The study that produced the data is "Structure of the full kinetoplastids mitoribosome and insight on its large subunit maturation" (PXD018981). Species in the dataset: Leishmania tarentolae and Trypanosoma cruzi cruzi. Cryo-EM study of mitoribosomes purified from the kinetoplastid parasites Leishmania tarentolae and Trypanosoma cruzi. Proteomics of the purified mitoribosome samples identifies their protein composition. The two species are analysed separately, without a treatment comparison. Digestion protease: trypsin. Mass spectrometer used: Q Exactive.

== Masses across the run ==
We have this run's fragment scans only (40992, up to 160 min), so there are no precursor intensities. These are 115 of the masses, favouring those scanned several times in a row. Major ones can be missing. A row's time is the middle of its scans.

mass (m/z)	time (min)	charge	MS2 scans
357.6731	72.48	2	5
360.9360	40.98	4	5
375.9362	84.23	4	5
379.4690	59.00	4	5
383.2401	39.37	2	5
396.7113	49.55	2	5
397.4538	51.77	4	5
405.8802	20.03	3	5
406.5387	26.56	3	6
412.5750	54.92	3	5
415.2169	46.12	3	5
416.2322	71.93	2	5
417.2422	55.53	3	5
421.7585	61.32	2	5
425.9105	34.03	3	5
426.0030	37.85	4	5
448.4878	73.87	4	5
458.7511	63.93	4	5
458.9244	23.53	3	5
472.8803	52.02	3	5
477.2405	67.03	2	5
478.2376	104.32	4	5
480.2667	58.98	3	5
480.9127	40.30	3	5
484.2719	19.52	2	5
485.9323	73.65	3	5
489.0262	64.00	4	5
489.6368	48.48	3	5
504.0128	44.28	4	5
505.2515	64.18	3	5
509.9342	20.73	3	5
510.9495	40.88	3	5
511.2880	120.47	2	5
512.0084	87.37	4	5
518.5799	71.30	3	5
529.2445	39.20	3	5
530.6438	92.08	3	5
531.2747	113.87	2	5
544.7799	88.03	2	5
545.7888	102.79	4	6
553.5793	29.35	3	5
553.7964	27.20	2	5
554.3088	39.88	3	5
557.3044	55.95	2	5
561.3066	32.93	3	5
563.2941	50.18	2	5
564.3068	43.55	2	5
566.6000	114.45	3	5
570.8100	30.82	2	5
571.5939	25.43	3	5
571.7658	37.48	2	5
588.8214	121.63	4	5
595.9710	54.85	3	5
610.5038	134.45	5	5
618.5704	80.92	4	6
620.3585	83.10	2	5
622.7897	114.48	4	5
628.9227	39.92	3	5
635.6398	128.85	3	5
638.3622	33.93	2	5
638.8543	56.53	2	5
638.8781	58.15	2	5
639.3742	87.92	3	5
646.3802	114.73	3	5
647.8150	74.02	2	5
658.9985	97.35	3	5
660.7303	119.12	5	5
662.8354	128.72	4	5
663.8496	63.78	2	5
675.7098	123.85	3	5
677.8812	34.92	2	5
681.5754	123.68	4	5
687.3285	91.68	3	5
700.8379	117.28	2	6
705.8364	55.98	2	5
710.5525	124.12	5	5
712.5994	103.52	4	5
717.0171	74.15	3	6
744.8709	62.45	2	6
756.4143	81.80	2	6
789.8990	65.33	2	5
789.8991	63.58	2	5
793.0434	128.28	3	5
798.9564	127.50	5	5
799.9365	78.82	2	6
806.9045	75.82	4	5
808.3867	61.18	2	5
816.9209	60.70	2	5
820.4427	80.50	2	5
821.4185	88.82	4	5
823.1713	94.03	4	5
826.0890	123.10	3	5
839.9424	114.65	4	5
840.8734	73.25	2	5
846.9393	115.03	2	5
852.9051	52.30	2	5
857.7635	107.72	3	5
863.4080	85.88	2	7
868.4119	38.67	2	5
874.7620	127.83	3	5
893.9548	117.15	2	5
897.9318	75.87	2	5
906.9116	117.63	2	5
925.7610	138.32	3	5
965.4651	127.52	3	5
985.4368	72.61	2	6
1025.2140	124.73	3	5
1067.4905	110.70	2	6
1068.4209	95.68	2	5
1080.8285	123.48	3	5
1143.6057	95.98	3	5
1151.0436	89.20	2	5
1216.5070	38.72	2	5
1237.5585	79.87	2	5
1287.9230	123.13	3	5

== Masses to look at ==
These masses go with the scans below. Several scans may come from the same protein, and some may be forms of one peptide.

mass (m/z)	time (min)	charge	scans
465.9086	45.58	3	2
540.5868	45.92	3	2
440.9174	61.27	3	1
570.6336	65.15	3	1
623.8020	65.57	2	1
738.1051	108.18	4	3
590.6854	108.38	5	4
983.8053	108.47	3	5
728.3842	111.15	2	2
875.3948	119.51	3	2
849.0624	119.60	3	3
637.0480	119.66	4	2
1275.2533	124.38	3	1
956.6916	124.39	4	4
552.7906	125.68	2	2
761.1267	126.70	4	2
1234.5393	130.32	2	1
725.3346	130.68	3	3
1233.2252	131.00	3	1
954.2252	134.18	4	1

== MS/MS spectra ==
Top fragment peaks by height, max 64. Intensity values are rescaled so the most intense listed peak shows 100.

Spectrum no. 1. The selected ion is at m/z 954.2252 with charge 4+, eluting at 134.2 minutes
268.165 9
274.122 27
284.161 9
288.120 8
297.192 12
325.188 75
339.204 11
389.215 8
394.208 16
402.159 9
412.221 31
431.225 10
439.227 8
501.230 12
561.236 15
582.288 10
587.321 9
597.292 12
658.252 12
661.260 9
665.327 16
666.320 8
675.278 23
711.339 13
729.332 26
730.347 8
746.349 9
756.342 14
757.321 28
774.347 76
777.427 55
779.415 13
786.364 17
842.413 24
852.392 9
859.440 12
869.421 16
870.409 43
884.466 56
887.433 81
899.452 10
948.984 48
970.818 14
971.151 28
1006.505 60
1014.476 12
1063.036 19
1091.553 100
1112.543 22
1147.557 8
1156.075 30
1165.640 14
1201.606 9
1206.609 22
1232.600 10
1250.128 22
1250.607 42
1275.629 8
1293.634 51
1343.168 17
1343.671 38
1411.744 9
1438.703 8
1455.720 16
Peak annotations: no assignments
Peptide: no peptide assigned

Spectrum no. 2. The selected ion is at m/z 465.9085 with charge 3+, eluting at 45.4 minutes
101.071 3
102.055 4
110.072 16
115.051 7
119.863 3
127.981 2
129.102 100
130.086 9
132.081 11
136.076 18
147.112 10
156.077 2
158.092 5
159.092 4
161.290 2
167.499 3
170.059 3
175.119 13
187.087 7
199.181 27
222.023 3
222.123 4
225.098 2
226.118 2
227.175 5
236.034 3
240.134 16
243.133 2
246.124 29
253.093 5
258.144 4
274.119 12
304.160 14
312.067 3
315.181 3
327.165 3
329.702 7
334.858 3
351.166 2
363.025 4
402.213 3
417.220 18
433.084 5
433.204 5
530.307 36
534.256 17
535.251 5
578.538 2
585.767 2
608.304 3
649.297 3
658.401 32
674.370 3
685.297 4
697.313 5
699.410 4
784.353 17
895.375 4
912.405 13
Peak annotations:
ion	m/z
y1	175.119
y2	304.160
y3	433.204
y4	534.256
y5	697.313
y6	784.353
y7	912.405
b2	227.175
b6	699.410
y1-NH3	158.092
y7-NH3	895.375
a2	199.181
immonium Q	101.071
immonium E	102.055
immonium Y	136.076
Peptide: LLEKQSYTEER (very high, 99%)
From: Ribosomal protein L9 domain-containing protein (LtaPh_0802300, A0A640K9C0)

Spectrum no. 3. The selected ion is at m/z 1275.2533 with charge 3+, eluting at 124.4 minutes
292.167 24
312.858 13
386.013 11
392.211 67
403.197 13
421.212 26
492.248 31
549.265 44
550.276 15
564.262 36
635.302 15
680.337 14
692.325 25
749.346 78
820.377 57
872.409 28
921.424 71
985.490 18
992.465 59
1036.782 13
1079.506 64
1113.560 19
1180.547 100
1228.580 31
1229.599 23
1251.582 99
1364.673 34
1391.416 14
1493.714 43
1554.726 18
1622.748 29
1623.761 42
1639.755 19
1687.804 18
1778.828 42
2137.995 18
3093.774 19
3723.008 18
Peak annotations:
ion	m/z
y4	392.211
y6	564.262
y7	635.302
y8	692.325
y9	749.346
y10	820.377
y11	921.424
y12	992.465
y13	1079.506
y14	1180.547
y15	1251.582
y16	1364.673
y17	1493.714
y18	1622.748
y20	1778.828
b2	292.167
b3	421.212
b4	492.248
b5	549.265
b8	872.409
b9	985.490
b10	1113.560
b11	1228.580
b15	1687.804
b3-H2O	403.197
b14-H2O	1554.726
y18 M+1	1623.761
Peptide: KYEAGPPELQDKSEDGWDGVEELATSATAGGAGDSSAK (very high, 99%)
From: Ribosomal protein L9 domain-containing protein (LtaPh_0802300, A0A640K9C0)

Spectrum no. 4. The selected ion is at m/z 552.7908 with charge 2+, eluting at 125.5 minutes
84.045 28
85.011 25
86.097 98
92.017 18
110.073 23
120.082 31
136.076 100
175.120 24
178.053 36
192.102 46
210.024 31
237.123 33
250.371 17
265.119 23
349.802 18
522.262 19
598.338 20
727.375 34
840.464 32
Peak annotations:
ion	m/z
y1	175.120
y4	598.338
y5	727.375
y6	840.464
b2	265.119
a2	237.123
immonium E-H2O	84.045
immonium L/I	86.097
immonium F	120.082
immonium Y	136.076
Peptide: YTIEYLFR (very high, 99%)
From: Ribosomal protein L9 domain-containing protein (LtaPh_0802300, A0A640K9C0)

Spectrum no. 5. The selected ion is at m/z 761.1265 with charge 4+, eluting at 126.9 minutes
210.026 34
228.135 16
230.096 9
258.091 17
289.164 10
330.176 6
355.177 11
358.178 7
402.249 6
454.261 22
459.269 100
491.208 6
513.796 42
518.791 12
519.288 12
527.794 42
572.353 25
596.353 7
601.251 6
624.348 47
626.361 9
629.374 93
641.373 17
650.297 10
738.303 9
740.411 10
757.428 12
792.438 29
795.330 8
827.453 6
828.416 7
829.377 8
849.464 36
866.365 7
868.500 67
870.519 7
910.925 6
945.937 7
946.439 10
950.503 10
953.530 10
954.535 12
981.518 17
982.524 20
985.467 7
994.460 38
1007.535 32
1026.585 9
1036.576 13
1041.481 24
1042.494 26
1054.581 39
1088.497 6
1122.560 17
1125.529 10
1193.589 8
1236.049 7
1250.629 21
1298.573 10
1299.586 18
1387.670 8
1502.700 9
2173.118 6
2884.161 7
Peak annotations:
ion	m/z
y2	289.164
y3	402.249
y4	459.269
y5	572.353
y6	629.374
y7	792.438
y8	849.464
y9	950.503
y10	1007.535
y11	1122.560
y12	1193.589
y13	1250.629
y14	1387.670
y15	1502.700
y18++	945.937
y19++	994.460
b2	228.135
b5	626.361
b6	740.411
b7	868.500
b8	1054.581
b8++	527.794
b20++	1125.529
y19-H2O++	985.467
b8-H2O	1036.576
b8-H2O++	518.791
b8-NH3++	519.288
b19-NH3++	1088.497
a8	1026.585
int(WPA)	355.177
int(PAWMDH)	738.303
y18++ M+1	946.439
Peptide: NILRENKWPAWMDHGADGTGYGIGLNR (very high, 99%)
From: Uncharacterized protein (LtaPh_3637500, A0A640KV49)

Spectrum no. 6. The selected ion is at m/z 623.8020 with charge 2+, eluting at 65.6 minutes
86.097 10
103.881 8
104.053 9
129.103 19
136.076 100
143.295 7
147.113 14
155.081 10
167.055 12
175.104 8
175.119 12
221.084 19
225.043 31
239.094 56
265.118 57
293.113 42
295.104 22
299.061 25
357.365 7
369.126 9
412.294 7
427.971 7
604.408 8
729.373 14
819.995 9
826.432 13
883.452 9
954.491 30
Peak annotations:
ion	m/z
y1	147.113
y6	729.373
y7	826.432
y8	883.452
y9	954.491
b2	293.113
y1-H2O	129.103
a2	265.118
int(GP)	155.081
immonium L/I	86.097
immonium Y	136.076
Peptide: YEAGPPELQDK (very high, 99%)
From: Ribosomal protein L9 domain-containing protein (LtaPh_0802300, A0A640K9C0)

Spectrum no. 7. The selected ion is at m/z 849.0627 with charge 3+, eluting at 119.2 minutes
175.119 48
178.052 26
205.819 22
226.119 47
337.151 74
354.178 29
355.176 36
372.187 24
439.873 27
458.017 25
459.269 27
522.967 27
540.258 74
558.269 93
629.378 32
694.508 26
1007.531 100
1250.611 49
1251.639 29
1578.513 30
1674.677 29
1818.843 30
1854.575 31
Against scan 5, the neutral mass is about 496.31 Da lighter. Shared peaks include that scan's y4, y6, y10 and y13. Moved by the same mass: that scan's b7 to 372.187 (b3 here), b8 to 558.269 (b4 here).
Peak annotations:
ion	m/z
y1	175.119
y4	459.269
y6	629.378
y10	1007.531
y13	1250.611
b3	372.187
b4	558.269
b3-H2O	354.178
b4-H2O	540.258
int(WPA)	355.176
Peptide: ENKWPAWMDHGADGTGYGIGLNR (high, 90%)
From: Uncharacterized protein (LtaPh_3637500, A0A640KV49)

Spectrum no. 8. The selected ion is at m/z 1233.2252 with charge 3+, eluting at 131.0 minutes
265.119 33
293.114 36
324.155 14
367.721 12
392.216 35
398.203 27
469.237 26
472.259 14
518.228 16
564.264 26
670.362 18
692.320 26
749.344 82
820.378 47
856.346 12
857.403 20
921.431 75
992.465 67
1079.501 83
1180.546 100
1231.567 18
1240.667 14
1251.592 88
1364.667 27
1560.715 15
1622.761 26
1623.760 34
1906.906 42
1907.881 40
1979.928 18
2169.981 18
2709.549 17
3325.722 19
Peak annotations:
ion	m/z
y4	392.216
y6	564.264
y8	692.320
y9	749.344
y10	820.378
y11	921.431
y12	992.465
y13	1079.501
y14	1180.546
y15	1251.592
y16	1364.667
y18	1622.761
b2	293.114
b5	518.228
b8	857.403
a2	265.119
int(PPE)	324.155
y18 M+1	1623.760
Peptide: YEAGPPELQDKSEDGWDGVEELATSATAGGAGDSSAK selected as M+2 (high, 90%)
From: Ribosomal protein L9 domain-containing protein (LtaPh_0802300, A0A640K9C0)

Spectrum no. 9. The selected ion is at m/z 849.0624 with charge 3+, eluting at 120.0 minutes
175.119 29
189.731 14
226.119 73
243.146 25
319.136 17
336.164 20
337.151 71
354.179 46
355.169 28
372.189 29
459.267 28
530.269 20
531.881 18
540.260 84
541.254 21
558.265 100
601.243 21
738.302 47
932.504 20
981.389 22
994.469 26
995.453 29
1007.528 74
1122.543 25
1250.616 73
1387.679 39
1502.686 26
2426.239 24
The same precursor as scan 7. Recurring here: scan 7's b3, b4, y1, y4, y10 and y13.
Peak annotations:
ion	m/z
y1	175.119
y4	459.267
y10	1007.528
y11	1122.543
y13	1250.616
y14	1387.679
y15	1502.686
y19++	994.469
b3	372.189
b4	558.265
y9-H2O	932.504
b3-H2O	354.179
b4-H2O	540.260
b6-NH3++	355.169
a4	530.269
int(NK)	243.146
int(WPAW)	541.254
int(PAWMD)	601.243
int(PAWMDH)	738.302
Peptide: ENKWPAWMDHGADGTGYGIGLNR (high, 90%)
From: Uncharacterized protein (LtaPh_3637500, A0A640KV49)

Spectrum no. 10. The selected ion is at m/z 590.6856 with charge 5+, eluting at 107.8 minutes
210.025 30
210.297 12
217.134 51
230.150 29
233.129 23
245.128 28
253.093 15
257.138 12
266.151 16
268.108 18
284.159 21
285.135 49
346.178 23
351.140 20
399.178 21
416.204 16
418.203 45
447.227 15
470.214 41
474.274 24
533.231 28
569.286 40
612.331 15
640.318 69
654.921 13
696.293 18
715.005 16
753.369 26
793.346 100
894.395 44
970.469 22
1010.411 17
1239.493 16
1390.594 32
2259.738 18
Peak annotations:
ion	m/z
y3	418.203
y4	533.231
y5	696.293
y6	793.346
y7	894.395
y11	1390.594
b5	569.286
b6	640.318
int(PSV-H2O)	266.151
int(PSV)	284.159
int(PFT)	346.178
int(FHN)	399.178
int(FHNA)	470.214
Peptide: AVFHNAPSVYPFTKPFHDTPYDQDR (high, 90%)
From: Uncharacterized protein (LtaPh_3637500, A0A640KV49)

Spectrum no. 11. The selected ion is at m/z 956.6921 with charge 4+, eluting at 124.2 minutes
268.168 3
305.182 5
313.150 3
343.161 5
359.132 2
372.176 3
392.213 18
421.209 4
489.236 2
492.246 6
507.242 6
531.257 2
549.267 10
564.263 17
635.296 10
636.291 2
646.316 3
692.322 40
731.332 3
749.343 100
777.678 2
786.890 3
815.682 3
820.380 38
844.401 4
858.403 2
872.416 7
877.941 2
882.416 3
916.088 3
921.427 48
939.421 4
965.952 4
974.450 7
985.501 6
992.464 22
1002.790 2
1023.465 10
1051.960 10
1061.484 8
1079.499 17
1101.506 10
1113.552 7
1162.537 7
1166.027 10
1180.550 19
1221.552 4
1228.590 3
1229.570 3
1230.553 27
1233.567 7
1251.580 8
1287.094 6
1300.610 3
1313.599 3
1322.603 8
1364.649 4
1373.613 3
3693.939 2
The same neutral mass as scan 3, at another charge and at about the same time. Shared peaks include scan 3's y9, y10, y11, y12, y13, y14, y15 and y16.
Peak annotations:
ion	m/z
y3	305.182
y4	392.213
y5	507.242
y6	564.263
y7	635.296
y8	692.322
y9	749.343
y10	820.380
y11	921.427
y12	992.464
y13	1079.499
y14	1180.550
y15	1251.580
y16	1364.649
b3	421.209
b4	492.246
b5	549.267
b6	646.316
b8	872.416
b9	985.501
b10	1113.552
b11	1228.590
b14++	786.890
b15++	844.401
b17++	965.952
b18++	1023.465
b19++	1051.960
b20++	1101.506
b21++	1166.027
b21+++	777.678
b22++	1230.553
b23++	1287.094
b23+++	858.403
b24++	1322.603
y5-H2O	489.236
y9-H2O	731.332
y12-H2O	974.450
y13-H2O	1061.484
y14-H2O	1162.537
y15-H2O	1233.567
b5-H2O	531.257
b22-H2O++	1221.552
b24-H2O++	1313.599
int(EEL)	372.176
Peptide: KYEAGPPELQDKSEDGWDGVEELATSATAGGAGDSSAK (very high, 99%)
From: Ribosomal protein L9 domain-containing protein (LtaPh_0802300, A0A640K9C0)

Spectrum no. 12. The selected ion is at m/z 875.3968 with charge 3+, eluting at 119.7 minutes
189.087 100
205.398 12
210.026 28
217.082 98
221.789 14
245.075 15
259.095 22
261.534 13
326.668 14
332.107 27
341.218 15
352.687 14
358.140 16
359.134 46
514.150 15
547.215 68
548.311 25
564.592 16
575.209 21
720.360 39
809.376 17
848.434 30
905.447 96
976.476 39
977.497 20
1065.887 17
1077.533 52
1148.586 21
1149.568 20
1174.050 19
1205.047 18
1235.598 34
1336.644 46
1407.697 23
Peak annotations:
ion	m/z
y5	548.311
y7	720.360
y9	848.434
y10	905.447
y11	976.476
y12	1077.533
y13	1148.586
y14	1235.598
y15	1336.644
y16	1407.697
b2	217.082
b3	332.107
b5	575.209
a2	189.087
a5	547.215
int(ED)	245.075
int(DGW)	359.134
Peptide: SEDGWDGVEELATSATAGGAGDSSAKR (very high, 99%)
From: Ribosomal protein L9 domain-containing protein (LtaPh_0802300, A0A640K9C0)

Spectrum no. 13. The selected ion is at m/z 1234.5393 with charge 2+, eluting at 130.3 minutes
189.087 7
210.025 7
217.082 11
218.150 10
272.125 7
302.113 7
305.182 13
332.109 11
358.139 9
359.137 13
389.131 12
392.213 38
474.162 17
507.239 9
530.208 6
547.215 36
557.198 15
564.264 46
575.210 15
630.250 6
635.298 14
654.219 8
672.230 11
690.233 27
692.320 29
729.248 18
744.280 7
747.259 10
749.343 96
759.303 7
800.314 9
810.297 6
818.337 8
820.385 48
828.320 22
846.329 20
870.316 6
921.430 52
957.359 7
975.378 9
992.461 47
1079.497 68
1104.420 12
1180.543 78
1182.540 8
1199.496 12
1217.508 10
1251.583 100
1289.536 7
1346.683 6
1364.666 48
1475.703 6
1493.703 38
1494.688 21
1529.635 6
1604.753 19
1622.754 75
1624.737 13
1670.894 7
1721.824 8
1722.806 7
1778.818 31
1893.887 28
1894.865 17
Against scan 12, this peptide measures about 156.10 Da lighter. The peaks in common include that scan's b2, b3 and b5. Shifted by that mass: scan 12's y5 to 392.213 (y4 here), y7 to 564.264 (y6 here), y9 to 692.320 (y8 here), y10 to 749.343 (y9 here), y11 to 820.385 (y10 here).
Peak annotations:
ion	m/z
y2	218.150
y3	305.182
y4	392.213
y5	507.239
y6	564.264
y7	635.298
y8	692.320
y9	749.343
y10	820.385
y11	921.430
y12	992.461
y13	1079.497
y14	1180.543
y15	1251.583
y16	1364.666
y17	1493.703
y18	1622.754
y19	1721.824
y20	1778.818
y21	1893.887
b2	217.082
b3	332.109
b4	389.131
b5	575.210
b6	690.233
b7	747.259
b8	846.329
b9	975.378
b10	1104.420
b11	1217.508
y17-H2O	1475.703
y18-H2O	1604.753
b5-H2O	557.198
b6-H2O	672.230
b7-H2O	729.248
b8-H2O	828.320
b9-H2O	957.359
b11-H2O	1199.496
b15-H2O	1529.635
a2	189.087
a5	547.215
a8	818.337
int(DGV)	272.125
int(WD)	302.113
int(DGW)	359.137
int(DGWD)	474.162
Peptide: SEDGWDGVEELATSATAGGAGDSSAK (very high, 99%)
From: Ribosomal protein L9 domain-containing protein (LtaPh_0802300, A0A640K9C0)

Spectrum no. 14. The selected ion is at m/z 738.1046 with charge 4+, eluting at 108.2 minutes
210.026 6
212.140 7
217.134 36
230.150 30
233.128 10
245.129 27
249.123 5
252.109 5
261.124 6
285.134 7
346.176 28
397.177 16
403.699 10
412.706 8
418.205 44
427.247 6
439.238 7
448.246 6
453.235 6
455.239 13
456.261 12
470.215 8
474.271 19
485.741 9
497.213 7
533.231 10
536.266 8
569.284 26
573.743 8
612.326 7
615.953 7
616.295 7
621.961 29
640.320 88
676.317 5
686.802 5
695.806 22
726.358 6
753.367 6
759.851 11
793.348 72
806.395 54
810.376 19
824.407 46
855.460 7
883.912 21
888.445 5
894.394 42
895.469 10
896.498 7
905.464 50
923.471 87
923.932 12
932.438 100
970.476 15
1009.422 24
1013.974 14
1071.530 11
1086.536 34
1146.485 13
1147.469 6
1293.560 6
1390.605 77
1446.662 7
Same neutral mass as scan 10, in a different charge state and at about the same time. Shared peaks include that scan's b5, b6, y3, y4, y6, y7 and y11.
Peak annotations:
ion	m/z
y3	418.205
y4	533.231
y6	793.348
y6++	397.177
y7	894.394
y8	1009.422
y9	1146.485
y9++	573.743
y10	1293.560
y11	1390.605
y11++	695.806
y12++	759.851
y13++	810.376
y14++	883.912
y15++	932.438
y15+++	621.961
y16++	1013.974
y16+++	676.317
b4	455.239
b5	569.284
b6	640.320
b8	824.407
b8++	412.706
b9	923.471
b10	1086.536
b21+++	806.395
y11-H2O++	686.802
y15-NH3++	923.932
b8-H2O++	403.699
b9-H2O	905.464
b9-H2O++	453.235
a4	427.247
a6	612.326
int(TK-H2O)	212.140
int(PF-CO)	217.134
int(TK)	230.150
int(YP-CO)	233.128
int(PF)	245.129
int(FT)	249.123
int(HN)	252.109
int(YP)	261.124
int(FH)	285.134
int(PFT)	346.176
int(FHNA)	470.215
int(PFTK)	474.271
int(PFHD)	497.213
Peptide: AVFHNAPSVYPFTKPFHDTPYDQDR (very high, 99%)
From: Uncharacterized protein (LtaPh_3637500, A0A640KV49)

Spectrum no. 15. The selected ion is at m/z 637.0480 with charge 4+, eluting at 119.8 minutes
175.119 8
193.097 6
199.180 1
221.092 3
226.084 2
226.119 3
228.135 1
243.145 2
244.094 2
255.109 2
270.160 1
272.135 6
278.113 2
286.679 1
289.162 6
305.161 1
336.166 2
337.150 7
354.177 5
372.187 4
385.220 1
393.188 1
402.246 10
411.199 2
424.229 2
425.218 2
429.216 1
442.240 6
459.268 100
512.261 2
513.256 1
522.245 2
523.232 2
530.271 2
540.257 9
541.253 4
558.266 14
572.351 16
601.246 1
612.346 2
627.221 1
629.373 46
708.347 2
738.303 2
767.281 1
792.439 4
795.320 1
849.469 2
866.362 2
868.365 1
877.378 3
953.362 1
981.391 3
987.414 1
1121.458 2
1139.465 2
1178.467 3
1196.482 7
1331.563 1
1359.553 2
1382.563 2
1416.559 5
Same neutral mass as scan 9, at another charge and at about the same time. Recurring here: scan 9's b3, b4, y1 and y4.
Peak annotations:
ion	m/z
y1	175.119
y2	289.162
y3	402.246
y4	459.268
y5	572.351
y5++	286.679
y6	629.373
y7	792.439
b2	244.094
b3	372.187
b4	558.266
b8++	522.245
b16++	877.378
b18++	987.414
y2-NH3	272.135
y3-NH3	385.220
y4-NH3	442.240
y6-NH3	612.346
b2-H2O	226.084
b3-H2O	354.177
b4-H2O	540.257
b6-H2O	708.347
b16-H2O++	868.365
a4	530.271
int(GY-CO)	193.097
int(GY)	221.092
int(LN)	228.135
int(NK)	243.145
int(GYG)	278.113
int(WPAW)	541.253
int(PAWMD)	601.246
int(PAWMDH)	738.303
Peptide: ENKWPAWMDHGADGTGYGIGLNR (very high, 99%)
From: Uncharacterized protein (LtaPh_3637500, A0A640KV49)

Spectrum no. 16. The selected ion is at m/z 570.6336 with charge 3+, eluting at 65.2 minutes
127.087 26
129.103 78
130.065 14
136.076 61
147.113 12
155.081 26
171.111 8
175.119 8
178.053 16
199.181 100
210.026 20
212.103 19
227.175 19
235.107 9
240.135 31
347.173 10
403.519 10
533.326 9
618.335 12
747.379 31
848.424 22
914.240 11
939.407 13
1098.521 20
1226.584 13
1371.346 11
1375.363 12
Compared with scan 2, the neutral mass is about 314.18 Da heavier. Recurring here: scan 2's b2. Moved by the same mass: that scan's y2 to 618.335 (y4 here), y3 to 747.379 (y5 here), y4 to 848.424 (y6 here), y6 to 1098.521 (y8 here), y7 to 1226.584 (y9 here).
Peak annotations:
ion	m/z
y1	147.113
y4	618.335
y5	747.379
y6	848.424
y8	1098.521
y9	1226.584
b2	227.175
y1-H2O	129.103
a2	199.181
immonium Y	136.076
Peptide: LLEKQSYTEERWK (very high, 99%)
From: Ribosomal protein L9 domain-containing protein (LtaPh_0802300, A0A640K9C0)

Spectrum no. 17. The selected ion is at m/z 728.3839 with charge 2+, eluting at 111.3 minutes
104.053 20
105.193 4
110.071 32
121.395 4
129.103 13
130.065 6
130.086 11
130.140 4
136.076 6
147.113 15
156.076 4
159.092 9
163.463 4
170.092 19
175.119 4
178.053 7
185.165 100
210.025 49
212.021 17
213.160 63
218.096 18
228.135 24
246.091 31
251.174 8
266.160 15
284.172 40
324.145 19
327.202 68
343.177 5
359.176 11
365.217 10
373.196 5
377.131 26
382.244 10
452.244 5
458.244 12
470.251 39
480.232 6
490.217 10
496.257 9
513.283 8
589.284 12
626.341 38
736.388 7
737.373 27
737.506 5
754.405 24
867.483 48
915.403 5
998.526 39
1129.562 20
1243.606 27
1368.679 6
Peak annotations:
ion	m/z
y1	147.113
y2	284.172
y3	470.251
y5	626.341
y6	754.405
y7	867.483
y8	998.526
y9	1129.562
y10	1243.606
b2	213.160
b3	327.202
b4	458.244
b5	589.284
y1-H2O	129.103
y1-NH3	130.086
y2-H2O	266.160
y3-H2O	452.244
y6-NH3	737.373
a2	185.165
int(NM-CO)	218.096
int(LN)	228.135
int(NM)	246.091
int(WH)	324.145
int(GVW)	343.177
int(LNM)	359.176
int(NMM)	377.131
int(GVWH)	480.232
int(LNMM)	490.217
immonium M	104.053
immonium H	110.071
immonium W	159.092
Peptide: VLNMMIQGVWHK (very high, 99%)
From: Uncharacterized protein (LtaPh_3637500, A0A640KV49)

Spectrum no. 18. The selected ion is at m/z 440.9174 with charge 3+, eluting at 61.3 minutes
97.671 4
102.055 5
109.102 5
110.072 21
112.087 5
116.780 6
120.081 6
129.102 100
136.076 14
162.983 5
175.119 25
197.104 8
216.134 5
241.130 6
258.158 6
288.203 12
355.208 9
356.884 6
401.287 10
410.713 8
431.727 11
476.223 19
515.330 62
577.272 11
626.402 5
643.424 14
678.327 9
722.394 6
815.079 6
Peak annotations:
ion	m/z
y1	175.119
y2	288.203
y3	401.287
y4	515.330
y5	643.424
b4	476.223
b5	577.272
b6	678.327
y5-NH3	626.402
b2-NH3	197.104
immonium R-NH3	112.087
immonium F	120.081
Peptide: GRFDTTKNILR (very high, 99%)
From: Uncharacterized protein (LtaPh_3637500, A0A640KV49)

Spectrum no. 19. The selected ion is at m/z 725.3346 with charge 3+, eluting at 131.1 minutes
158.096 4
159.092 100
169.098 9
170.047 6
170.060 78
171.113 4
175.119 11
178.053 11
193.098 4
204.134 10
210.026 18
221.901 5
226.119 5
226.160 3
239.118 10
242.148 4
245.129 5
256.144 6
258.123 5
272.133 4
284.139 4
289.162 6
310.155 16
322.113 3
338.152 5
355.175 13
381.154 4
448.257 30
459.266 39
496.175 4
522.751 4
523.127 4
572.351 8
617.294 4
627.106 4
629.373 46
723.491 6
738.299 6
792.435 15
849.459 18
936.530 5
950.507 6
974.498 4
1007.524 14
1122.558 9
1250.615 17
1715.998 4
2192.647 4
Compared with scan 15, the neutral mass is about 371.18 Da lighter. The peaks in common include scan 15's y1, y2, y4, y5, y6 and y7.
Peak annotations:
ion	m/z
y1	175.119
y2	289.162
y4	459.266
y5	572.351
y6	629.373
y7	792.435
y8	849.459
y9	950.507
y10	1007.524
y11	1122.558
y13	1250.615
b2	284.139
b3	355.175
y2-NH3	272.133
y13-NH3++	617.294
a2	256.144
int(PA)	169.098
int(GI)	171.113
int(AW)	258.123
int(DHGA)	381.154
int(PAWMDH)	738.299
immonium W	159.092
Peptide: WPAWMDHGADGTGYGIGLNR (very high, 99%)
From: Uncharacterized protein (LtaPh_3637500, A0A640KV49)

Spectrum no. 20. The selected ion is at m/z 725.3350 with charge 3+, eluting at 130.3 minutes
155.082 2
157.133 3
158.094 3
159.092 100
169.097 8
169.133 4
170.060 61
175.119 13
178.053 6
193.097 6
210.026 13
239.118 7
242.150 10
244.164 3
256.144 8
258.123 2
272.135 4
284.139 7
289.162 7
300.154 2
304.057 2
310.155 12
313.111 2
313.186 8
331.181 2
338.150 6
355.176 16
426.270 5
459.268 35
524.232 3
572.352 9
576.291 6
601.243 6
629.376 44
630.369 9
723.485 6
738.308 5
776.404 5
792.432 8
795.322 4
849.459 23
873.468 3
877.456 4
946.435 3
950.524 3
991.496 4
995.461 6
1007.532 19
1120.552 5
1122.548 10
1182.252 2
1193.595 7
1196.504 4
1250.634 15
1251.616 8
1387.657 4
Same precursor as scan 19. The peaks in common include that scan's y5, y6, y7, y8, y9, y10, y11 and y13.
Peak annotations:
ion	m/z
y1	175.119
y2	289.162
y4	459.268
y5	572.352
y6	629.376
y7	792.432
y8	849.459
y9	950.524
y10	1007.532
y11	1122.548
y12	1193.595
y13	1250.634
y14	1387.657
b2	284.139
b3	355.176
y1-NH3	158.094
y2-NH3	272.135
a2	256.144
int(PA)	169.097
int(AW)	258.123
int(PAWMD)	601.243
int(PAWMDH)	738.308
immonium W	159.092
Peptide: WPAWMDHGADGTGYGIGLNR (very high, 99%)
From: Uncharacterized protein (LtaPh_3637500, A0A640KV49)
Probable co-eluting peptide: IQAIIADNTIENTSLSQWR/3 at m/z 725.05, with b2 242.150, b3 313.186, b4 426.270, y4 576.291, y6 776.404, y7 877.456, y8 991.496

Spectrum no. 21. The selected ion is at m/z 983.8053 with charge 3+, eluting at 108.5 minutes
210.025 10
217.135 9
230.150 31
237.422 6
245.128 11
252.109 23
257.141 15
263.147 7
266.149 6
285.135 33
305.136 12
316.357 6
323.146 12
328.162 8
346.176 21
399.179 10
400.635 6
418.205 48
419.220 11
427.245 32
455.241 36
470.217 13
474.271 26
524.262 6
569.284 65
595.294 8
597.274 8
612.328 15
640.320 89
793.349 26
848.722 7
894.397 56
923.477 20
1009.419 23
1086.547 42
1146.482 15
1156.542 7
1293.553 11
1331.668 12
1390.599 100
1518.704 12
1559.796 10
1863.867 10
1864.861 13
Same neutral mass as scan 10, at another charge. Shared peaks include scan 10's b5, b6, y3, y6, y7 and y11.
Peak annotations:
ion	m/z
y3	418.205
y6	793.349
y7	894.397
y8	1009.419
y9	1146.482
y10	1293.553
y11	1390.599
y12	1518.704
y15	1863.867
b4	455.241
b5	569.284
b6	640.320
b9	923.477
b10	1086.547
b14	1559.796
a4	427.245
a6	612.328
int(PF-CO)	217.135
int(TK)	230.150
int(PF)	245.128
int(HN)	252.109
int(FH-CO)	257.141
int(FH)	285.135
int(HNA)	323.146
int(PFT)	346.176
int(FHN)	399.179
int(FHNA)	470.217
int(PFTK)	474.271
y15 M+1	1864.861
Peptide: AVFHNAPSVYPFTKPFHDTPYDQDR (very high, 99%)
From: Uncharacterized protein (LtaPh_3637500, A0A640KV49)

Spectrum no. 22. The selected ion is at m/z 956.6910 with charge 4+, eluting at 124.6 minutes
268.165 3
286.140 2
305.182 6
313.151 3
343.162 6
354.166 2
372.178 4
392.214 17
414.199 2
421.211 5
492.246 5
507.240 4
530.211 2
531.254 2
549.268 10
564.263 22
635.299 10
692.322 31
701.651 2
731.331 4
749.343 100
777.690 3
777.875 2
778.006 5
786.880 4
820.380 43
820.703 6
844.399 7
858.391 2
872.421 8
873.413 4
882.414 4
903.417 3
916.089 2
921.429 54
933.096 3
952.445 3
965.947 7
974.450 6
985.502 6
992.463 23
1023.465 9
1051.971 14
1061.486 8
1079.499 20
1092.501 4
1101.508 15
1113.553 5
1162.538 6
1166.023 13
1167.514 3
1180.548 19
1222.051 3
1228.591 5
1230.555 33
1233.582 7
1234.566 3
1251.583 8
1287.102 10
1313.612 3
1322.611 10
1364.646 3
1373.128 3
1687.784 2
The same neutral mass as scan 3, at another charge and at about the same time. The peaks in common include that scan's y8, y9, y10, y11, y12, y13, y14 and y15.
Peak annotations:
ion	m/z
y3	305.182
y4	392.214
y5	507.240
y6	564.263
y7	635.299
y8	692.322
y9	749.343
y10	820.380
y11	921.429
y12	992.463
y13	1079.499
y14	1180.548
y15	1251.583
y33+++	1092.501
b3	421.211
b4	492.246
b5	549.268
b8	872.421
b9	985.502
b10	1113.553
b11	1228.591
b14++	786.880
b15	1687.784
b15++	844.399
b17++	965.947
b18++	1023.465
b19++	1051.971
b19+++	701.651
b20++	1101.508
b21++	1166.023
b21+++	777.690
b22++	1230.555
b22+++	820.703
b23++	1287.102
b23+++	858.391
b24++	1322.611
b25++	1373.128
y9-H2O	731.331
y11-H2O	903.417
y12-H2O	974.450
y13-H2O	1061.486
y14-H2O	1162.538
y15-H2O	1233.582
y15-NH3	1234.566
b5-H2O	531.254
b14-H2O++	777.875
b22-NH3++	1222.051
b24-H2O++	1313.612
precursor-NH3++++	952.445
int(GVE)	286.140
int(EEL-H2O)	354.166
int(EEL)	372.178
Peptide: KYEAGPPELQDKSEDGWDGVEELATSATAGGAGDSSAK (very high, 99%)
From: Ribosomal protein L9 domain-containing protein (LtaPh_0802300, A0A640K9C0)

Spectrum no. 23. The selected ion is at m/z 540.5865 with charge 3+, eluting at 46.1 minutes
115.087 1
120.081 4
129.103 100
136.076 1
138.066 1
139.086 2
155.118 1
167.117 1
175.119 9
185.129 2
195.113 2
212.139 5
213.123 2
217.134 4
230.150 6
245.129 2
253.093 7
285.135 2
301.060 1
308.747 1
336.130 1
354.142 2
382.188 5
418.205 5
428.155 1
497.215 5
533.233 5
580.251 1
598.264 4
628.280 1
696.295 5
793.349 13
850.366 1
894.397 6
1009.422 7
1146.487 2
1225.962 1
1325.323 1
Relative to scan 14, this peptide measures about 1329.65 Da lighter. Shared peaks include scan 14's y3, y4, y6, y7, y8 and y9.
Peak annotations:
ion	m/z
y1	175.119
y3	418.205
y4	533.233
y5	696.295
y6	793.349
y7	894.397
y8	1009.422
y9	1146.487
b2	230.150
b2-H2O	212.139
b2-NH3	213.123
int(HDT-H2O)	336.130
int(HDT)	354.142
int(PFH)	382.188
int(PFHD)	497.215
int(PFHDT)	598.264
immonium F	120.081
immonium Y	136.076
Peptide: TKPFHDTPYDQDR (very high, 98%)
From: Uncharacterized protein (LtaPh_3637500, A0A640KV49)

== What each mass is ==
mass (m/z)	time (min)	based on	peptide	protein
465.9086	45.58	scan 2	LLEKQSYTEER	Ribosomal protein L9 domain-containing protein (A0A640K9C0)
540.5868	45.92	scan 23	TKPFHDTPYDQDR	Uncharacterized protein (A0A640KV49)
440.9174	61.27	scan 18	GRFDTTKNILR	Uncharacterized protein (A0A640KV49)
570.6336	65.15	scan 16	LLEKQSYTEERWK	Ribosomal protein L9 domain-containing protein (A0A640K9C0)
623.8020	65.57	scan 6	YEAGPPELQDK	Ribosomal protein L9 domain-containing protein (A0A640K9C0)
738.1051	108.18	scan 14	AVFHNAPSVYPFTKPFHDTPYDQDR	Uncharacterized protein (A0A640KV49)
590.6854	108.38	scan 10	AVFHNAPSVYPFTKPFHDTPYDQDR	Uncharacterized protein (A0A640KV49)
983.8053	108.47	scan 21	AVFHNAPSVYPFTKPFHDTPYDQDR	Uncharacterized protein (A0A640KV49)
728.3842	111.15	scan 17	VLNMMIQGVWHK	Uncharacterized protein (A0A640KV49)
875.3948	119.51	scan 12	SEDGWDGVEELATSATAGGAGDSSAKR	Ribosomal protein L9 domain-containing protein (A0A640K9C0)
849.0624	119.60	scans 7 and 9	ENKWPAWMDHGADGTGYGIGLNR	Uncharacterized protein (A0A640KV49)
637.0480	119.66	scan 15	ENKWPAWMDHGADGTGYGIGLNR	Uncharacterized protein (A0A640KV49)
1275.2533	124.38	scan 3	KYEAGPPELQDKSEDGWDGVEELATSATAGGAGDSSAK	Ribosomal protein L9 domain-containing protein (A0A640K9C0)
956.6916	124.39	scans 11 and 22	KYEAGPPELQDKSEDGWDGVEELATSATAGGAGDSSAK	Ribosomal protein L9 domain-containing protein (A0A640K9C0)
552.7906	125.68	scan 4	YTIEYLFR	Ribosomal protein L9 domain-containing protein (A0A640K9C0)
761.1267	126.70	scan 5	NILRENKWPAWMDHGADGTGYGIGLNR	Uncharacterized protein (A0A640KV49)
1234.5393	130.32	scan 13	SEDGWDGVEELATSATAGGAGDSSAK	Ribosomal protein L9 domain-containing protein (A0A640K9C0)
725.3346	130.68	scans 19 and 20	WPAWMDHGADGTGYGIGLNR	Uncharacterized protein (A0A640KV49)
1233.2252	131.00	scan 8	YEAGPPELQDKSEDGWDGVEELATSATAGGAGDSSAK selected as M+2	Ribosomal protein L9 domain-containing protein (A0A640K9C0)
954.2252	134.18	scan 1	not assigned	-

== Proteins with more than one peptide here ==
- Scans 2, 3, 4, 6, 8, 11, 12, 13, 16 and 22: 8 peptides of Ribosomal protein L9 domain-containing protein (LtaPh_0802300, A0A640K9C0). These scans cover residues 188-247 of its 262 residues.
- Scans 5, 7, 9, 10, 14, 15, 17, 18, 19, 20, 21 and 23: 7 peptides of Uncharacterized protein (LtaPh_3637500, A0A640KV49). These scans cover residues 10-68 and 89-100 of its 198 residues.